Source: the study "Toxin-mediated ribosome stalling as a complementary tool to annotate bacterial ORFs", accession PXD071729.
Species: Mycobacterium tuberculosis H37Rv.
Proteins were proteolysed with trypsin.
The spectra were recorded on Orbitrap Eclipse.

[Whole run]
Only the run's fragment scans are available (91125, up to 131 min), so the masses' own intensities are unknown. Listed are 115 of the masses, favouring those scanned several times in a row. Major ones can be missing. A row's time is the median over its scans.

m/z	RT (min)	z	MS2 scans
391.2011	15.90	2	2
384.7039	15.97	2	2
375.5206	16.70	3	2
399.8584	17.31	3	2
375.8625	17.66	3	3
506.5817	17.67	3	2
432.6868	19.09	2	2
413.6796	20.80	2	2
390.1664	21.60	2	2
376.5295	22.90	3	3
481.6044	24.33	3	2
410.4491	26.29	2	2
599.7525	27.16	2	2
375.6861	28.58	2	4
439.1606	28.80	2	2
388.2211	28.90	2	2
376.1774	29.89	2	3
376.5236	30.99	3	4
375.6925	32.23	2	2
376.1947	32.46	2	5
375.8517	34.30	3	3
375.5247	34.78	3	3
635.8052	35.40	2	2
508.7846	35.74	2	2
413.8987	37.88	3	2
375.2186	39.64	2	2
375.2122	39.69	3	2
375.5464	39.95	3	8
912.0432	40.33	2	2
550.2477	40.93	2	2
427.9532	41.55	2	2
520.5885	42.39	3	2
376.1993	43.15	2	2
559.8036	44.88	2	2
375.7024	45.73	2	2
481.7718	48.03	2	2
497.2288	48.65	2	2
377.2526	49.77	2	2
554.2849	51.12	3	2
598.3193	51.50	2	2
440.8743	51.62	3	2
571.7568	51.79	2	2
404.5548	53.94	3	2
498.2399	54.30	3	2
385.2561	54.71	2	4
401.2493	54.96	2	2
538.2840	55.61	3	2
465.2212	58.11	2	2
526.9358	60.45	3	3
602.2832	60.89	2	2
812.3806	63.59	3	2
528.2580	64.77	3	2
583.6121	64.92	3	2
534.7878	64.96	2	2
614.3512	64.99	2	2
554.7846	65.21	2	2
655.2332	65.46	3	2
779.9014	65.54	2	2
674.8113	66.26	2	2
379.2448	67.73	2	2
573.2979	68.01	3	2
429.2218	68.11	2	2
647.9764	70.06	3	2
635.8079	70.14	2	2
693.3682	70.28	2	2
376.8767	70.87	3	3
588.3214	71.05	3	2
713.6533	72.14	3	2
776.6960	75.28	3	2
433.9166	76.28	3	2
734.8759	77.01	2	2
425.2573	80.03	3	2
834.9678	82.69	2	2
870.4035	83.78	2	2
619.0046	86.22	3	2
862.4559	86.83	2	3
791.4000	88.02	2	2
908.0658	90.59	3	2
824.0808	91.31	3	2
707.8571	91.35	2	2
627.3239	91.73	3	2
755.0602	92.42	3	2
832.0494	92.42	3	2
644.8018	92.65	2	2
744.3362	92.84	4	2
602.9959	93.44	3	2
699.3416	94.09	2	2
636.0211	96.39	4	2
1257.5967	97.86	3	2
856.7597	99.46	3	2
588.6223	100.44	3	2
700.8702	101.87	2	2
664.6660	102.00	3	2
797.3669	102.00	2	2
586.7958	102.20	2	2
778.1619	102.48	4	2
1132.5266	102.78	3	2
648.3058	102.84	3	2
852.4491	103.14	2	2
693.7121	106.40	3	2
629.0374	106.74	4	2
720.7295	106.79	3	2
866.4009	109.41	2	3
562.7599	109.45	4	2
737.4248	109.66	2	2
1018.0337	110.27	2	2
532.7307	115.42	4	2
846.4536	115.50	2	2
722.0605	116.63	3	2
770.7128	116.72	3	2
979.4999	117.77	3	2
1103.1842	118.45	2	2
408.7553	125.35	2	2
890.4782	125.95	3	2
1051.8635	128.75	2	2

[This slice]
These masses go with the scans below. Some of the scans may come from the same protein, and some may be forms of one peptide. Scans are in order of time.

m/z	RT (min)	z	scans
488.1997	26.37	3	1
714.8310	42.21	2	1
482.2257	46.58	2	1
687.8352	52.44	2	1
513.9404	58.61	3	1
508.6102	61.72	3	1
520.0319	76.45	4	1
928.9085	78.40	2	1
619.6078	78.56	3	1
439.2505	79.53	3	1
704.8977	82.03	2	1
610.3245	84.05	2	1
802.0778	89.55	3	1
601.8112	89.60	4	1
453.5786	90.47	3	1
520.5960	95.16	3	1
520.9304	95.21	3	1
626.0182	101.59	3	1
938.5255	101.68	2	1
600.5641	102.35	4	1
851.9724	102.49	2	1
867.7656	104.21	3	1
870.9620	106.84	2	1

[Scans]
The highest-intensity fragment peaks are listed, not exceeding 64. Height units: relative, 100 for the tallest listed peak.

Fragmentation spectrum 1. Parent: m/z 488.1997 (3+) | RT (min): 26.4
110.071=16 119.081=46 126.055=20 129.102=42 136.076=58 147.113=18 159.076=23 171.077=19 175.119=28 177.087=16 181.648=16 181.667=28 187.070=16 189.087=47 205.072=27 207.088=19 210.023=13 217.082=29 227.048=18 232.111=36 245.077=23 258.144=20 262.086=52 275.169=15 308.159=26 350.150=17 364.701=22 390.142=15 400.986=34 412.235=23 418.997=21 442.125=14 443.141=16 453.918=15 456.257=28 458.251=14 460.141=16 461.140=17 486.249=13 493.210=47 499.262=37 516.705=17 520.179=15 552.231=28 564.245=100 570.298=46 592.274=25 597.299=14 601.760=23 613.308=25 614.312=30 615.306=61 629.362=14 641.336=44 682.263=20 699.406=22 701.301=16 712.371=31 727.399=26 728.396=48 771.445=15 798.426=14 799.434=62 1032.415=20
Ions assigned: none made
ID: unidentified

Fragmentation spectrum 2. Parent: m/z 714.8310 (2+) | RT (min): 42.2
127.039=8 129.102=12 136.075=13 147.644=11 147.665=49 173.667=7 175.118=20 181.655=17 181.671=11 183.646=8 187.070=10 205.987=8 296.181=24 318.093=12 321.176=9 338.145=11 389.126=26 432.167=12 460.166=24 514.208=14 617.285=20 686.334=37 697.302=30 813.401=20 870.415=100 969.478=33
Ions assigned: 175.118 (y1); 187.070 (int. DA); 318.093 (int. SDD); 389.126 (b4); 432.167 (y4-NH3); 460.166 (b5); 617.285 (y6); 697.302 (b8-H2O); 813.401 (y8); 870.415 (y9); 969.478 (y10)
ID: ASDDAVGVPPAC[Carbamidomethyl]GGR [0.90]
Source protein: N5-carboxyaminoimidazole ribonucleotide synthase (purK, P9WHL9)

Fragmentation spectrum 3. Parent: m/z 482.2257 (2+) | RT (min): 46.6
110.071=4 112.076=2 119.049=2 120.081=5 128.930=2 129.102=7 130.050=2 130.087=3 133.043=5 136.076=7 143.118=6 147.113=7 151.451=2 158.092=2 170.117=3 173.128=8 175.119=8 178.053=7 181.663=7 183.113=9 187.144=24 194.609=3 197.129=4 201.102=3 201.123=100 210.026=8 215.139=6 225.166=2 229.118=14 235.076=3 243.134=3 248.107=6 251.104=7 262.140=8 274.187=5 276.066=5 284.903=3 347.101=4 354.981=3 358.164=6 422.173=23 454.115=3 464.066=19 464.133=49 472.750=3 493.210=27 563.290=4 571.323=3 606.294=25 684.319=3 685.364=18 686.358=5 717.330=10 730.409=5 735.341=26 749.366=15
Ions assigned: 129.102 (y1-H2O); 130.087 (y1-NH3); 133.043 (C(cam) immonium); 147.113 (y1); 201.123 (a2); 215.139 (int. LE-CO); 229.118 (b2); 243.134 (int. LE); 262.140 (y2); 276.066 (int. C[Carbamidomethyl]D); 347.101 (int. AC[Carbamidomethyl]D); 358.164 (b3); 422.173 (y3); 493.210 (y4); 606.294 (y5); 717.330 (y6-H2O); 735.341 (y6)
ID: DLELAC[Carbamidomethyl]DK [0.99]
Source protein: Putative acyl-[acyl-carrier-protein] desaturase DesA1 (desA1, P9WNZ7)

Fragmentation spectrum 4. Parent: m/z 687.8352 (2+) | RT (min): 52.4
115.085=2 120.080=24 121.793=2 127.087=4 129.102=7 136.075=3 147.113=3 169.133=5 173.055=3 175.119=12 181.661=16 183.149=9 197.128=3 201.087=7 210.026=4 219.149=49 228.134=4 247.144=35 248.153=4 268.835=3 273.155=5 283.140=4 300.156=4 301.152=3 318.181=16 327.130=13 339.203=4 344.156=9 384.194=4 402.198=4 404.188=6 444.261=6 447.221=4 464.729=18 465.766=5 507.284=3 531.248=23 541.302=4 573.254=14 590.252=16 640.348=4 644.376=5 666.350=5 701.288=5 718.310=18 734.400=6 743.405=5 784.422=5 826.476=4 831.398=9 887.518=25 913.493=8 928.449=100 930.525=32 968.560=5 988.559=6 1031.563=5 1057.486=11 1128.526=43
Ions assigned: 120.080 (F immonium); 173.055 (int. GD); 175.119 (y1); 201.087 (int. AE); 219.149 (a2); 247.144 (b2); 300.156 (int. VAE); 318.181 (b3); 339.203 (int. PIQ); 404.188 (y4); 447.221 (b4); 464.729 (y9(2+)); 590.252 (y6); 701.288 (y7-NH3); 718.310 (y7); 831.398 (y8); 928.449 (y9); 1057.486 (y10); 1128.526 (y11)
ID: FVAEPIQGEGGDR [0.99]
Source protein: L-lysine-epsilon aminotransferase (lat, P9WQ77)

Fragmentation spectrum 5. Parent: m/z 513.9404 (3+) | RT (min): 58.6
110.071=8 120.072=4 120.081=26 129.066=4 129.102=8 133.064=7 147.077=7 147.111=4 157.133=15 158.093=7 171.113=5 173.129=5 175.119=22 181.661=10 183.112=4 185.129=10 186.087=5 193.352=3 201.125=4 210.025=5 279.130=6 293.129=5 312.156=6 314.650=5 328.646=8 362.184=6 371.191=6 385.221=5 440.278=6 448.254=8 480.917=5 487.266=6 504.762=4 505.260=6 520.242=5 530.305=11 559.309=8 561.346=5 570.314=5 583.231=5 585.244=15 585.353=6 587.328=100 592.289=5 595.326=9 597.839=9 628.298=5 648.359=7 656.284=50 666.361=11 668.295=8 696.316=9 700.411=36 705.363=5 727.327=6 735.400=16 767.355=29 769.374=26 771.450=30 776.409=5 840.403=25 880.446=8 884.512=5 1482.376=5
Ions assigned: 110.071 (H immonium); 157.133 (int. AI-CO); 158.093 (y1-NH3); 171.113 (int. LG); 175.119 (y1); 185.129 (int. AI); 186.087 (int. GQ); 293.129 (b5(2+)); 328.646 (b6(2+)); 385.221 (y3-NH3); 530.305 (y4); 585.244 (b5); 587.328 (y5); 592.289 (b6-CH4SO); 656.284 (b6); 700.411 (y6); 769.374 (b7); 771.450 (y7); 776.409 (b8-CH4SO); 840.403 (b8)
ID: M[Oxidation]THQAAIALGQNLR [0.99]
Source protein: N5-carboxyaminoimidazole ribonucleotide synthase (purK, P9WHL9)

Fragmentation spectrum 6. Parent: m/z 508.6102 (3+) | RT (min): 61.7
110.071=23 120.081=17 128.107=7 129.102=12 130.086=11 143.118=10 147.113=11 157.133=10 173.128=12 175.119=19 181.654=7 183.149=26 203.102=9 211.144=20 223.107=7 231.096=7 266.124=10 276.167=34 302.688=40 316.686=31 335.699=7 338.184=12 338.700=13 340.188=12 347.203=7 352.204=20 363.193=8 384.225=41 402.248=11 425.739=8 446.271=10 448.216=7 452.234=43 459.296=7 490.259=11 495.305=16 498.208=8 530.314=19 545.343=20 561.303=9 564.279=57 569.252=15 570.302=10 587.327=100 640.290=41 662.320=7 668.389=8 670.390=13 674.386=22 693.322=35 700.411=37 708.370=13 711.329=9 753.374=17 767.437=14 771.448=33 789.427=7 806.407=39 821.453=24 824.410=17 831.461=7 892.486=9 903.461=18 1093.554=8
Relative to scan 5, this peptide measures about 15.99 Da lighter. The peaks in common include scan 5's y1, y5, y6 and y7. Shifted by that mass: scan 5's b5 to 569.252, b6 to 640.290, b7 to 753.374, b8 to 824.410.
Ions assigned: 110.071 (H immonium); 175.119 (y1); 384.225 (int. QAAI); 402.248 (y3); 569.252 (b5); 570.302 (y5-NH3); 587.327 (y5); 640.290 (b6); 700.411 (y6); 753.374 (b7); 771.448 (y7); 806.407 (b8-H2O); 824.410 (b8)
ID: MTHQAAIALGQNLR [0.99]
Source protein: N5-carboxyaminoimidazole ribonucleotide synthase (purK, P9WHL9)
Apparently also in the isolation window: AGRPLHAFEVVATR, 3+, precursor 508.62. Ions: 276.167 (y2); 347.203 (y3); 446.271 (y4); 495.305 (b5); 545.343 (y5); 674.386 (y6); 821.453 (y7); 892.486 (y8)

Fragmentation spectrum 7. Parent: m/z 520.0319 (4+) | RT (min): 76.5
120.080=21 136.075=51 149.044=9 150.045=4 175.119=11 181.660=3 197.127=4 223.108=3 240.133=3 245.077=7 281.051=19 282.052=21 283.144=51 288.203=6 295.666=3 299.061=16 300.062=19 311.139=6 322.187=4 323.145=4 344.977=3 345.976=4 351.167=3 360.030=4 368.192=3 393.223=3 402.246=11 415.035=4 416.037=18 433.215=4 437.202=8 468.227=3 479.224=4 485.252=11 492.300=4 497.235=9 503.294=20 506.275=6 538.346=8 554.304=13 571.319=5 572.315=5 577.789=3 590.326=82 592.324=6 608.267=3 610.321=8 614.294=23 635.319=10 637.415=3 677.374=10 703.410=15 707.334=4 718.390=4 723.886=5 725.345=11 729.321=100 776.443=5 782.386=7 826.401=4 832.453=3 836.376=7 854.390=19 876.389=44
Ions assigned: 175.119 (y1); 288.203 (y2); 323.145 (b6(2+)); 402.246 (y11(3+)); 437.202 (b8(2+)); 538.346 (y4); 577.789 (b11(2+)); 637.415 (y5)
ID: HNQAHGIDPALGTQVLHLR [0.90]
Source protein: L-lysine-epsilon aminotransferase (lat, P9WQ77)
Apparently also in the isolation window: ALHAVGQVFEAM[Oxidation]IR, 3+, precursor 519.95. Ions: 322.187 (b3); 393.223 (b4); 506.275 (y4); 635.319 (y5); 677.374 (b7); 776.443 (b8); 782.386 (y6)

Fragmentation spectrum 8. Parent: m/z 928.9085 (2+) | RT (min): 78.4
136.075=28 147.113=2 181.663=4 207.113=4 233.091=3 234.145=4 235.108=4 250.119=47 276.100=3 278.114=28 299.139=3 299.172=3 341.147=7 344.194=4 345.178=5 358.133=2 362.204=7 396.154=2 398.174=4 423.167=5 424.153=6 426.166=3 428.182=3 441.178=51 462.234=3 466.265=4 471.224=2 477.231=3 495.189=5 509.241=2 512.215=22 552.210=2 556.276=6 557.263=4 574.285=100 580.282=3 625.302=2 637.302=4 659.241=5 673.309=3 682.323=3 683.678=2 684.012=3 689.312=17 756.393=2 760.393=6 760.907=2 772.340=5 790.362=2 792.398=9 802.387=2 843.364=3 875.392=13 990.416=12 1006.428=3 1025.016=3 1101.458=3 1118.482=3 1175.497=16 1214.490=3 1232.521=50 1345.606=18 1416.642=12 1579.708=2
Ions assigned: 136.075 (Y immonium); 147.113 (y1); 207.113 (int. YA-CO); 234.145 (y2); 235.108 (int. YA); 250.119 (a2); 278.114 (b2); 299.172 (int. ALGG); 341.147 (int. PDQ); 344.194 (y3-H2O); 345.178 (y3-NH3); 362.204 (y3); 398.174 (int. YYA); 423.167 (b3-H2O); 424.153 (b3-NH3); 428.182 (int. PDQS); 441.178 (b3); 477.231 (y4); 495.189 (b4-NH3); 512.215 (b4); 556.276 (y5-H2O); 557.263 (y5-NH3); 574.285 (y5); 625.302 (b5); 673.309 (y12(2+)); 682.323 (b6); 689.312 (y6); 790.362 (y14(2+)); 875.392 (y7); 990.416 (y8); 1101.458 (y9-NH3); 1118.482 (y9); 1175.497 (y10); 1232.521 (y11); 1345.606 (y12); 1416.642 (y13); 1579.708 (y14)
ID: NYYALGGQDWDPDQSK [0.99]
Source protein: Putative acyl-[acyl-carrier-protein] desaturase DesA1 (desA1, P9WNZ7)

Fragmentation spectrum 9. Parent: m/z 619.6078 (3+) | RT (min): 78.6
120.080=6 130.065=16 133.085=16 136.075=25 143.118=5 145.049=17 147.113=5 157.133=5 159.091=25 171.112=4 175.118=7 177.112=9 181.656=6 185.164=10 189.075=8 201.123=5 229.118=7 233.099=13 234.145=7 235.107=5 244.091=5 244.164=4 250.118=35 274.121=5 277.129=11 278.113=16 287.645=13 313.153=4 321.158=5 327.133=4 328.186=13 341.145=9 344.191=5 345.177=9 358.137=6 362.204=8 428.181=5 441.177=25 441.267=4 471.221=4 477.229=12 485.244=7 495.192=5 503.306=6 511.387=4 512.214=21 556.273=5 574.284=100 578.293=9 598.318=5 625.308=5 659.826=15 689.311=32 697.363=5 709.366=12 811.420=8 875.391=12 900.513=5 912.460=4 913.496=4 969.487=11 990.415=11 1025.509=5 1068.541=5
The same neutral mass as scan 8, in a different charge state and at about the same time. Recurring here: scan 8's y1, y2, y3, y4, y5, y6, y7 and y8.
Ions assigned: 136.075 (Y immonium); 143.118 (int. LG-CO); 147.113 (y1); 159.091 (W immonium); 171.112 (int. LG); 234.145 (y2); 235.107 (int. YA); 244.091 (int. QD); 250.118 (a2); 278.113 (b2); 287.645 (y5(2+)); 327.133 (int. YY); 341.145 (int. PDQ); 344.191 (y3-H2O); 345.177 (y3-NH3); 358.137 (int. GGQD); 362.204 (y3); 428.181 (int. PDQS); 441.177 (b3); 477.229 (y4); 495.192 (b4-NH3); 512.214 (b4); 556.273 (y5-H2O); 574.284 (y5); 689.311 (y6); 875.391 (y7); 990.415 (y8)
ID: NYYALGGQDWDPDQSK [0.99]
Source protein: Putative acyl-[acyl-carrier-protein] desaturase DesA1 (desA1, P9WNZ7)

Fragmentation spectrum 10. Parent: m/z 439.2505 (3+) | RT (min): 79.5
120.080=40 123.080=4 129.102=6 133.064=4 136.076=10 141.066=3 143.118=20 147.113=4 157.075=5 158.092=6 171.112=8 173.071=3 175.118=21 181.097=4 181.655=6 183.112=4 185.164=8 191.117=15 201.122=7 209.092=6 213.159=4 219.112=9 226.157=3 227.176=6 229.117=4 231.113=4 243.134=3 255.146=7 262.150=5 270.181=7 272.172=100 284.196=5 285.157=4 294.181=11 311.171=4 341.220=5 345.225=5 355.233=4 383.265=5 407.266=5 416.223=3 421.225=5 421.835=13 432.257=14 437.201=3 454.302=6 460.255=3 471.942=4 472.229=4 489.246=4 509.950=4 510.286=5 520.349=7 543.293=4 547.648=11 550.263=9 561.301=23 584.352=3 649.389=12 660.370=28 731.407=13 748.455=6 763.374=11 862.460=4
Ions assigned: 136.076 (Y immonium); 143.118 (a2); 158.092 (y1-NH3); 171.112 (b2); 175.118 (y1); 255.146 (y2-NH3); 270.181 (b3); 272.172 (y2); 284.196 (int. VIA); 285.157 (int. AVGG); 341.220 (int. IAVG); 383.265 (b4); 454.302 (b5); 550.263 (y4); 763.374 (y7)
ID: AVVIAVGGVYDPR [0.99]
Source protein: Putative acyl-[acyl-carrier-protein] desaturase DesA1 (desA1, P9WNZ7)

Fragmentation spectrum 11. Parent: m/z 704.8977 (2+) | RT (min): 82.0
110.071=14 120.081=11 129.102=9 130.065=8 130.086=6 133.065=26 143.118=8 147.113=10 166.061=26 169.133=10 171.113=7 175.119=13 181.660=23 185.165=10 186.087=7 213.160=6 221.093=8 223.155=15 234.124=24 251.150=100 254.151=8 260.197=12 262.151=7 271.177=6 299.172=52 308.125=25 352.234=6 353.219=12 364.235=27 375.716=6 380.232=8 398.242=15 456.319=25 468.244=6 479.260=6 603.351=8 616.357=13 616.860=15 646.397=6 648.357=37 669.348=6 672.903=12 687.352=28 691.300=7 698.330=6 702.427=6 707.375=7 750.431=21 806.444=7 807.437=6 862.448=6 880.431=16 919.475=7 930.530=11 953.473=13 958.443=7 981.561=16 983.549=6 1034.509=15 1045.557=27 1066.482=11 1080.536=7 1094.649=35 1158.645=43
Ions assigned: 110.071 (H immonium); 129.102 (y1-H2O); 130.086 (y1-NH3); 147.113 (y1); 223.155 (a2); 251.150 (b2); 260.197 (y2); 364.235 (b3); 456.319 (y4); 468.244 (b8-H2O(2+)); 479.260 (b4); 603.351 (y5); 616.357 (y11-CH4SO(2+)); 616.860 (y11-CH4SO(2+) 13C); 648.357 (y11(2+)); 672.903 (precursor-CH4SO(2+)); 702.427 (y6); 707.375 (b6); 806.444 (b7); 930.530 (y8); 953.473 (b8); 981.561 (y9-CH4SO); 1045.557 (y9); 1094.649 (y10-CH4SO); 1158.645 (y10)
ID: IHLDEVVM[Oxidation]PVLK [0.99]
Source protein: Putative acyl-[acyl-carrier-protein] desaturase DesA1 (desA1, P9WNZ7)

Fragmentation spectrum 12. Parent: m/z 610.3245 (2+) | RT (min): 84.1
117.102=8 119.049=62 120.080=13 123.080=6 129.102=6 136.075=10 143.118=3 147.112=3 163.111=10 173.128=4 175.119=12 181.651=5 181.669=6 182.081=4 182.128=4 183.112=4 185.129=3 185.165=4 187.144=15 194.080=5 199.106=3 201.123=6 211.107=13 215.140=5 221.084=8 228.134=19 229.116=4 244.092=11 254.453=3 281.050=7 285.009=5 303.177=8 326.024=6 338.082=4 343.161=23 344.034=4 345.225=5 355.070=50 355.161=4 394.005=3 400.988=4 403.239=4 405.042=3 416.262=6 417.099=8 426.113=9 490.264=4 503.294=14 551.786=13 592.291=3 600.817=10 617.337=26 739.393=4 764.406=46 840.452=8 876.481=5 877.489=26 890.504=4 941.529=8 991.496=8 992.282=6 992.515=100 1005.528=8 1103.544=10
Ions assigned: 120.080 (F immonium); 173.128 (int. SL-CO); 175.119 (y1); 183.112 (int. SL-H2O); 201.123 (int. SL); 211.107 (b2-NH3); 228.134 (b2); 229.116 (int. DL); 244.092 (int. QD); 303.177 (y3); 343.161 (b3); 416.262 (y4); 503.294 (y5); 551.786 (y10-H2O(2+)); 617.337 (y6); 764.406 (y7); 877.489 (y8); 992.515 (y9); 1103.544 (y10-NH3)
ID: VQDLFNSLGAR [0.99]
Source protein: DJ-1/PfpI family protein (yajL, A0A062WKV8)

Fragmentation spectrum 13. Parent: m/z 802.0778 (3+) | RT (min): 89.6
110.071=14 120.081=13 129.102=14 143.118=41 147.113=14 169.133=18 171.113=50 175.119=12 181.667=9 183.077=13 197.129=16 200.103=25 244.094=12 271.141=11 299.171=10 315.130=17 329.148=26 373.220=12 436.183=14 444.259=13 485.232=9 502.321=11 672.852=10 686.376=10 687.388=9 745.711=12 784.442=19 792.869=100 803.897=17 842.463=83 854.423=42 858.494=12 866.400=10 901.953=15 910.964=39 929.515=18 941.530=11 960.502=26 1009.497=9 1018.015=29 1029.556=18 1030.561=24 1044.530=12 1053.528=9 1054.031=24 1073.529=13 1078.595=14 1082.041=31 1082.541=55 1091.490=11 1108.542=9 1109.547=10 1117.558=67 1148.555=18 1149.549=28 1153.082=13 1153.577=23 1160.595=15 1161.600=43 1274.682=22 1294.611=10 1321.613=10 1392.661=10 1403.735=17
Ions assigned: 110.071 (H immonium); 120.081 (F immonium); 129.102 (y1-H2O); 143.118 (a2); 147.113 (y1); 169.133 (int. VP-CO); 171.113 (b2); 197.129 (int. VP); 200.103 (int. AAG); 244.094 (int. NE); 271.141 (int. AAGA); 299.171 (b4); 315.130 (int. AGAD); 485.232 (b6); 502.321 (y4); 672.852 (y11(2+)); 803.897 (y13(2+)); 842.463 (y7); 854.423 (y14(2+)); 901.953 (y15-H2O(2+)); 910.964 (y15(2+)); 941.530 (y8); 960.502 (y16(2+)); 1009.497 (y17-NH3(2+)); 1018.015 (y17(2+)); 1044.530 (y18-H2O(2+)); 1053.528 (y18(2+)); 1073.529 (y19-NH3(2+)); 1078.595 (y9); 1082.041 (y19(2+)); 1082.541 (y19(2+) 13C); 1108.542 (y20-H2O(2+)); 1117.558 (y20(2+)); 1153.082 (y21(2+)); 1153.577 (y21(2+) 13C)
ID: VAAGADVLTFDHEHVPNELLEK [0.99]
Source protein: N5-carboxyaminoimidazole ribonucleotide synthase (purK, P9WHL9)

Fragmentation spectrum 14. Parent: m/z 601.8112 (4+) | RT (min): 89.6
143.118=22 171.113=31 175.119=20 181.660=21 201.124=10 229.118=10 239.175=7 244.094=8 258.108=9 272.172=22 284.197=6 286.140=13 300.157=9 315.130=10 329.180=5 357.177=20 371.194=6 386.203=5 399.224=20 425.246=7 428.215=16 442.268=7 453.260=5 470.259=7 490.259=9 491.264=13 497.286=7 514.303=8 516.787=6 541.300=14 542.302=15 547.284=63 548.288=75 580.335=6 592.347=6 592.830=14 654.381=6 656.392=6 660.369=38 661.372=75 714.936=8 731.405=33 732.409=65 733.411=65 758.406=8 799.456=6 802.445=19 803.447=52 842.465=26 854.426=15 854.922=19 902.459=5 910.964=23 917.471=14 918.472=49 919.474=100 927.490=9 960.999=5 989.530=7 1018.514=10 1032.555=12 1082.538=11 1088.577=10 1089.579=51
Same neutral mass as scan 13, in a different charge state and at about the same time. The peaks in common include scan 13's b2, y7, y14(2+) and y15(2+).
Ions assigned: 143.118 (a2); 171.113 (b2); 842.465 (y7); 854.426 (y14(2+)); 854.922 (y14(2+) 13C); 902.459 (y15-NH3(2+)); 910.964 (y15(2+)); 927.490 (b10-H2O)
ID: VAAGADVLTFDHEHVPNELLEK [0.60]
Source protein: N5-carboxyaminoimidazole ribonucleotide synthase (purK, P9WHL9), if the peptide is right
Apparently also in the isolation window: LGLDAALGSIDR, 2+, precursor 600.83. Ions: 175.119 (y1); 284.197 (b3); 399.224 (b4); 470.259 (b5); 490.259 (y4); 541.300 (b6); 547.284 (y5); 654.381 (b7); 660.369 (y6); 731.405 (y7); 802.445 (y8); 917.471 (y9)

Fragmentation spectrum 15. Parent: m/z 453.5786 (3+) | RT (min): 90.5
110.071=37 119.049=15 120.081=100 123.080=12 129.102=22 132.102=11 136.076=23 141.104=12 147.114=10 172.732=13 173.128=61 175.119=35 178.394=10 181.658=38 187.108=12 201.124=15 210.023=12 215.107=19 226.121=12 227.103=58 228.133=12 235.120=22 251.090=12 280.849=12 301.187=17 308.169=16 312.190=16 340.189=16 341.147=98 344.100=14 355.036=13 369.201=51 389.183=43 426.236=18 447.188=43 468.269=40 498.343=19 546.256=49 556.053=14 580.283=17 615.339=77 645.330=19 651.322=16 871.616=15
Ions assigned: 110.071 (H immonium); 120.081 (F immonium); 175.119 (y1); 226.121 (y4-NH3(2+)); 308.169 (y5(2+)); 369.201 (y3); 447.188 (int. PSFD); 468.269 (y4); 546.256 (b5); 615.339 (y5); 645.330 (b6)
ID: VPSFDVVFVGHR [0.99]
Source protein: DJ-1/PfpI family protein (yajL, A0A062WKV8)

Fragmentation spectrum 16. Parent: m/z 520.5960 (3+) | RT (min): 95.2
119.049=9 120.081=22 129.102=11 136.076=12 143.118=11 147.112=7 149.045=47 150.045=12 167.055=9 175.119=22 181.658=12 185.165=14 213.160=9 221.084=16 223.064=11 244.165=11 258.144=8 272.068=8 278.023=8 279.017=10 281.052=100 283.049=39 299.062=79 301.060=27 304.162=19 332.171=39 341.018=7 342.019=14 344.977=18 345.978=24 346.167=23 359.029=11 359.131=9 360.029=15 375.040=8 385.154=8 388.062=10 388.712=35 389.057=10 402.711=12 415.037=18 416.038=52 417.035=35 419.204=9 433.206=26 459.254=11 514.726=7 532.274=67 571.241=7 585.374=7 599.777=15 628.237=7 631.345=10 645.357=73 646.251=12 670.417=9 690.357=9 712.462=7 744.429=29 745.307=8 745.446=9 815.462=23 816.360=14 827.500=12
Ions assigned: 175.119 (y1); 272.068 (b2-H2O); 304.162 (y2); 385.154 (b3-H2O); 433.206 (y3); 532.274 (y4); 628.237 (b6-H2O); 645.357 (y5); 646.251 (b6); 744.429 (y6); 815.462 (y7); 816.360 (b8)
ID: EC[Carbamidomethyl]LADGVAVLVEER [0.99]
Source protein: N5-carboxyaminoimidazole ribonucleotide synthase (purK, P9WHL9)

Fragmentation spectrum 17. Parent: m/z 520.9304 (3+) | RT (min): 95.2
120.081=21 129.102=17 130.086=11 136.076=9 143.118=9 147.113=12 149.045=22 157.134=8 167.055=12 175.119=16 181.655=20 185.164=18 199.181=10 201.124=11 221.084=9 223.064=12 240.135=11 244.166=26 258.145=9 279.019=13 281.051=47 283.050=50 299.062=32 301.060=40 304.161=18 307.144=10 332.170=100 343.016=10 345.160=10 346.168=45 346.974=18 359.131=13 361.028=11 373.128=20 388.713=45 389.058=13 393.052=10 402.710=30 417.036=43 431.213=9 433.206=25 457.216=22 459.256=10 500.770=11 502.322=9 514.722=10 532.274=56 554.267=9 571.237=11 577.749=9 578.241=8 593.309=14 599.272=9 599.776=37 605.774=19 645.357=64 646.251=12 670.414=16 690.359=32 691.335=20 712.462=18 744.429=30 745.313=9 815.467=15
Ions assigned: 175.119 (y1); 304.161 (y2); 433.206 (y3); 532.274 (y4); 645.357 (y5); 646.251 (b6); 744.429 (y6); 745.313 (b7); 815.467 (y7)
ID: EC[Carbamidomethyl]LADGVAVLVEER via the M+1 peak [0.99]
Source protein: N5-carboxyaminoimidazole ribonucleotide synthase (purK, P9WHL9)

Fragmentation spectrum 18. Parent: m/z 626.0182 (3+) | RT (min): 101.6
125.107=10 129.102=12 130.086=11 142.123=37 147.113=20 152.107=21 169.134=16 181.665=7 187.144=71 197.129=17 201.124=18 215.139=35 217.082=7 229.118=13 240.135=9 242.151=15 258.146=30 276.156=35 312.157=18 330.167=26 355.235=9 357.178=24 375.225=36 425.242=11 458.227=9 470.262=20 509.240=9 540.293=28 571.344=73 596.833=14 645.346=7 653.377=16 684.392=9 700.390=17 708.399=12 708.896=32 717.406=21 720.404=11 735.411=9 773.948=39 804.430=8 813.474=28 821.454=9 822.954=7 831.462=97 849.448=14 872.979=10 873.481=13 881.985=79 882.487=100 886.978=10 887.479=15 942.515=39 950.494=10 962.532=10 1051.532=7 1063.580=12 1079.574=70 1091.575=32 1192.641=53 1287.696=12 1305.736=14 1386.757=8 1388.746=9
Ions assigned: 129.102 (y1-H2O); 130.086 (y1-NH3); 147.113 (y1); 187.144 (a2); 197.129 (b2-H2O); 201.124 (int. DL-CO); 215.139 (b2); 217.082 (int. TD); 229.118 (int. DL); 242.151 (int. LQ); 258.146 (y2-H2O); 276.156 (y2); 312.157 (b3-H2O); 330.167 (b3); 355.235 (int. LQL); 357.178 (int. DLQ); 375.225 (y3); 425.242 (b4-H2O); 458.227 (int. TDLQ); 470.262 (int. DLQL); 509.240 (int. HELE); 540.293 (y9(2+)); 571.344 (y5); 596.833 (y10(2+)); 653.377 (y11(2+)); 684.392 (b6); 700.390 (y6); 708.399 (y12-H2O(2+)); 708.896 (y12-NH3(2+)); 717.406 (y12(2+)); 773.948 (y13(2+)); 813.474 (y7); 822.954 (y14-NH3(2+)); 831.462 (y14(2+)); 872.979 (y15-H2O(2+)); 873.481 (y15-H2O(2+) 13C); 881.985 (y15(2+)); 882.487 (y15(2+) 13C); 942.515 (y8); 1063.580 (b9); 1079.574 (y9); 1287.696 (b11-H2O); 1305.736 (y11)
ID: LTDLQLLHELEPVVEK [0.99]
Source protein: Putative acyl-[acyl-carrier-protein] desaturase DesA1 (desA1, P9WNZ7)

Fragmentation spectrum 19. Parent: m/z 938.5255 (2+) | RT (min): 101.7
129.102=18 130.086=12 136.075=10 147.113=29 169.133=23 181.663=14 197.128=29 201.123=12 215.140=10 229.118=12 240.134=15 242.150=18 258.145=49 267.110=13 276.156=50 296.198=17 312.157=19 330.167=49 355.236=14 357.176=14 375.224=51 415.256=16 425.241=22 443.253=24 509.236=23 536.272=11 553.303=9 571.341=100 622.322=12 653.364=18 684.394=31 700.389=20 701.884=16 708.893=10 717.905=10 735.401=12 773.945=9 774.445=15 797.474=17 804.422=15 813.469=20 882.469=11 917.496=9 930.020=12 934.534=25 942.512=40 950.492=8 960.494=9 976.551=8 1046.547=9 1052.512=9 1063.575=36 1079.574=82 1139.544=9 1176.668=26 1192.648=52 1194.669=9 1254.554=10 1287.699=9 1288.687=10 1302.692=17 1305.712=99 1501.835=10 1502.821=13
Same neutral mass as scan 18, in a different charge state and at about the same time. Shared peaks include scan 18's y2, y3, y5, y6, y7, y8, y9 and y13(2+).
Ions assigned: 129.102 (y1-H2O); 130.086 (y1-NH3); 147.113 (y1); 197.128 (b2-H2O); 201.123 (int. DL-CO); 215.140 (b2); 229.118 (int. DL); 242.150 (int. LQ); 258.145 (y2-H2O); 267.110 (int. HE); 276.156 (y2); 296.198 (int. PVV); 312.157 (b3-H2O); 330.167 (b3); 355.236 (int. LQL); 357.176 (int. DLQ); 375.224 (y3); 415.256 (a4); 425.241 (b4-H2O); 443.253 (b4); 509.236 (int. HELE); 553.303 (b5-H2O); 571.341 (y5); 653.364 (b11(2+)); 684.394 (b6); 700.389 (y6); 701.884 (b12(2+)); 708.893 (y12-NH3(2+)); 773.945 (y13(2+)); 774.445 (y13(2+) 13C); 797.474 (b7); 813.469 (y7); 917.496 (b8-NH3); 930.020 (precursor-NH3(2+)); 934.534 (b8); 942.512 (y8); 1046.547 (b9-NH3); 1063.575 (b9); 1079.574 (y9); 1176.668 (b10); 1192.648 (y10); 1287.699 (b11-H2O); 1288.687 (b11-NH3); 1305.712 (b11); 1501.835 (b13)
ID: LTDLQLLHELEPVVEK [0.99]
Source protein: Putative acyl-[acyl-carrier-protein] desaturase DesA1 (desA1, P9WNZ7)

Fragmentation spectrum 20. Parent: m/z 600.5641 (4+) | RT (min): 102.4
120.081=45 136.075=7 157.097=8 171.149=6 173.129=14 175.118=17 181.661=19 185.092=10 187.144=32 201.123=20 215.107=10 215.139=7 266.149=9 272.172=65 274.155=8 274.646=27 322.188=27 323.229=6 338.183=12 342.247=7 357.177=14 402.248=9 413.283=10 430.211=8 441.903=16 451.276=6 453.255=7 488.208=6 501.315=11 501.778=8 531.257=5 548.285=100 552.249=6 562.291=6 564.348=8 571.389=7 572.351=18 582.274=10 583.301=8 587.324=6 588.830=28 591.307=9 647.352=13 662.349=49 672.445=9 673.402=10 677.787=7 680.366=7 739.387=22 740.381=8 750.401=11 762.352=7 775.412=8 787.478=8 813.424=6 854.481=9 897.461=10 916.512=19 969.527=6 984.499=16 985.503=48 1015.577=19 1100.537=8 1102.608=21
Ions assigned: 120.081 (F immonium); 173.129 (a2); 175.118 (y1); 201.123 (b2); 274.646 (y4(2+)); 322.188 (y2); 338.183 (b3); 430.211 (int. PGFQ); 441.903 (b11(3+)); 531.257 (y4-NH3); 548.285 (y4); 564.348 (b5); 588.830 (b10(2+)); 647.352 (y5); 662.349 (b11(2+)); 739.387 (b13(2+)); 775.412 (y6)
ID: SLHLILSHFQM[Oxidation]PGFQVPEFR [0.99]
Source protein: Putative acyl-[acyl-carrier-protein] desaturase DesA1 (desA1, P9WNZ7)

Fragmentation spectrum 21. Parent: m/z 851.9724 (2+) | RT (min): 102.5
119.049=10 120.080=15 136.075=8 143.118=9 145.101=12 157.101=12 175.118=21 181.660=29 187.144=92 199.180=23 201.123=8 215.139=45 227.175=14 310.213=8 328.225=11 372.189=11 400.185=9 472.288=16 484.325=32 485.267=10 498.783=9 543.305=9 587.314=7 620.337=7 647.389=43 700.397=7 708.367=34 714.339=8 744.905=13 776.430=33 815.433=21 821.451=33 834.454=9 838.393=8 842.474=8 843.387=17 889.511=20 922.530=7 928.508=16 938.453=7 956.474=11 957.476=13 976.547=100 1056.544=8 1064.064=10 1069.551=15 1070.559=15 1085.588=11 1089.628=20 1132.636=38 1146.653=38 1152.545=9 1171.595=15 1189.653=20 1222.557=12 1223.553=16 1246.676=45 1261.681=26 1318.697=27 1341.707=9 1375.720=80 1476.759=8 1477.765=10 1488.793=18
Ions assigned: 120.080 (F immonium); 175.118 (y1); 199.180 (a2); 227.175 (b2); 310.213 (b3-H2O); 328.225 (b3); 708.367 (y6); 821.451 (y7); 1132.636 (y10); 1189.653 (y11); 1246.676 (y12); 1375.720 (y13); 1476.759 (y14); 1477.765 (y14 13C)
ID: ILTEGGPTLLGTFVER [0.99]
Source protein: 2,5-diamino-6-ribosylamino-4(3H)-pyrimidinone 5'-phosphate reductase (ribD2, A0A045IH52)

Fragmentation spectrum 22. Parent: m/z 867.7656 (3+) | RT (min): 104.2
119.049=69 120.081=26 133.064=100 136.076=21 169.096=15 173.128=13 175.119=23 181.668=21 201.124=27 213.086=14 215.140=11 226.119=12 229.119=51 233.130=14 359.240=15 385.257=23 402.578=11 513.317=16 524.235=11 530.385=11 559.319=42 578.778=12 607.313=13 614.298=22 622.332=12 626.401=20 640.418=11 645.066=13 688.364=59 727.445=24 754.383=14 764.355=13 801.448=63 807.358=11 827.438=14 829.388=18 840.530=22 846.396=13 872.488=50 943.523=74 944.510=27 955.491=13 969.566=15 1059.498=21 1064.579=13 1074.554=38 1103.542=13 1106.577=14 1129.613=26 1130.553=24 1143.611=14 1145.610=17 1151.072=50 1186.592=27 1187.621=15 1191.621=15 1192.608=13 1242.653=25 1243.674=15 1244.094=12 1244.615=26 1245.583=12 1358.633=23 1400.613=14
Ions assigned: 136.076 (Y immonium); 169.096 (int. AP); 175.119 (y1); 201.124 (a2); 229.119 (b2); 359.240 (y3); 559.319 (y5); 688.364 (y6); 801.448 (y7); 829.388 (b15(2+)); 872.488 (y8); 943.523 (y9); 955.491 (y18(2+)); 1074.554 (y10); 1145.610 (y11); 1151.072 (y21(2+)); 1186.592 (y22(2+)); 1242.653 (y12); 1244.094 (y23(2+)); 1358.633 (b12)
ID: IDAPYMRPGLDEPAMAALEAEALR via the M+1 peak [0.99]
Source protein: L-lysine-epsilon aminotransferase (lat, P9WQ77)

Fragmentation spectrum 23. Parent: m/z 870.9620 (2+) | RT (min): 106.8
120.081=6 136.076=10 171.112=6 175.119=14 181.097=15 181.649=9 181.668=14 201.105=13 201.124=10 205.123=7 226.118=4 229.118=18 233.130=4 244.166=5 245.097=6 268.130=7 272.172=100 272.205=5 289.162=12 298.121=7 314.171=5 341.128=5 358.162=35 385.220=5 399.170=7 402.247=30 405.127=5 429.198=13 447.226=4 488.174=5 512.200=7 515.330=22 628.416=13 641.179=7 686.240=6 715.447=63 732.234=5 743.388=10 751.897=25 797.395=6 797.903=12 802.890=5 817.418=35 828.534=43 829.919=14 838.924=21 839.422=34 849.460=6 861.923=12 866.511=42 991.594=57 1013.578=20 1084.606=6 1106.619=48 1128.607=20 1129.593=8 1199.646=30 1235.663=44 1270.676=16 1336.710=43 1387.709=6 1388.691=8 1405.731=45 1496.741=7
Ions assigned: 120.081 (F immonium); 175.119 (y1); 201.124 (a2); 229.118 (b2); 272.172 (y2); 314.171 (int. ELA); 358.162 (b3); 429.198 (int. DELA); 866.511 (y8); 1013.578 (y9); 1128.607 (y10); 1199.646 (y11); 1270.676 (y12); 1336.710 (b13-H2O)
ID: LDELAADFPAVVLDPR [0.99]
Source protein: L-lysine-epsilon aminotransferase (lat, P9WQ77)
Apparently also in the isolation window: M[Oxidation]PC[Carbamidomethyl]TEDYLSLILNR, 2+, precursor 870.92. Ions: 245.097 (b2); 289.162 (y2); 402.247 (y3); 405.127 (b3); 515.330 (y4); 628.416 (y5); 715.447 (y6); 828.534 (y7); 991.594 (y8); 1106.619 (y9); 1235.663 (y10); 1496.741 (y12)

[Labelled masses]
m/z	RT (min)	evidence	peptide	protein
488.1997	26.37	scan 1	unlabelled	-
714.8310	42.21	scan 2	ASDDAVGVPPAC[Carbamidomethyl]GGR	purK
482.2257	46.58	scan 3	DLELAC[Carbamidomethyl]DK	desA1
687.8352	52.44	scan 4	FVAEPIQGEGGDR	lat
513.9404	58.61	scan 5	M[Oxidation]THQAAIALGQNLR	purK
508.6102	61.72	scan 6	MTHQAAIALGQNLR	purK
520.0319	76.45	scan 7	HNQAHGIDPALGTQVLHLR	lat
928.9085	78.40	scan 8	NYYALGGQDWDPDQSK	desA1
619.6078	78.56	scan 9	NYYALGGQDWDPDQSK	desA1
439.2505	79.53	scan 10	AVVIAVGGVYDPR	desA1
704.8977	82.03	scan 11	IHLDEVVM[Oxidation]PVLK	desA1
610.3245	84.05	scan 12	VQDLFNSLGAR	yajL
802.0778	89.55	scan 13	VAAGADVLTFDHEHVPNELLEK	purK
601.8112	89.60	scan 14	VAAGADVLTFDHEHVPNELLEK (uncertain)	purK, if the peptide is right
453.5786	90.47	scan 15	VPSFDVVFVGHR	yajL
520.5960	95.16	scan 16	EC[Carbamidomethyl]LADGVAVLVEER	purK
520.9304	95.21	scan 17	EC[Carbamidomethyl]LADGVAVLVEER via the M+1 peak	purK
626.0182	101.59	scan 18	LTDLQLLHELEPVVEK	desA1
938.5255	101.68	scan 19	LTDLQLLHELEPVVEK	desA1
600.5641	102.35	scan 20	SLHLILSHFQM[Oxidation]PGFQVPEFR	desA1
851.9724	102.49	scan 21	ILTEGGPTLLGTFVER	ribD2
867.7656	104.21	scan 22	IDAPYMRPGLDEPAMAALEAEALR via the M+1 peak	lat
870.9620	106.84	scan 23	LDELAADFPAVVLDPR	lat

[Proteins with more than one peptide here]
- Scans 2, 5, 6, 13, 16 and 17: 4 peptides of N5-carboxyaminoimidazole ribonucleotide synthase (purK, P9WHL9). These scans cover residues 31-44, 75-96, 183-196 and 407-421 of its 429 residues. Scan 14 may belong here too.
- Scans 3, 8, 9, 10, 11, 18, 19 and 20: 6 peptides of Putative acyl-[acyl-carrier-protein] desaturase DesA1 (desA1, P9WNZ7). These scans cover residues 5-20, 45-60, 222-241, 244-268 and 295-302 of its 338 residues.
- Scans 4, 7, 22 and 23: 4 peptides of L-lysine-epsilon aminotransferase (lat, P9WQ77). These scans cover residues 146-164, 196-219, 235-247 and 368-383 of its 449 residues.
- Scans 12 and 15: 2 peptides of DJ-1/PfpI family protein (yajL, A0A062WKV8). These scans cover residues 26-37 and 123-133 of its 212 residues.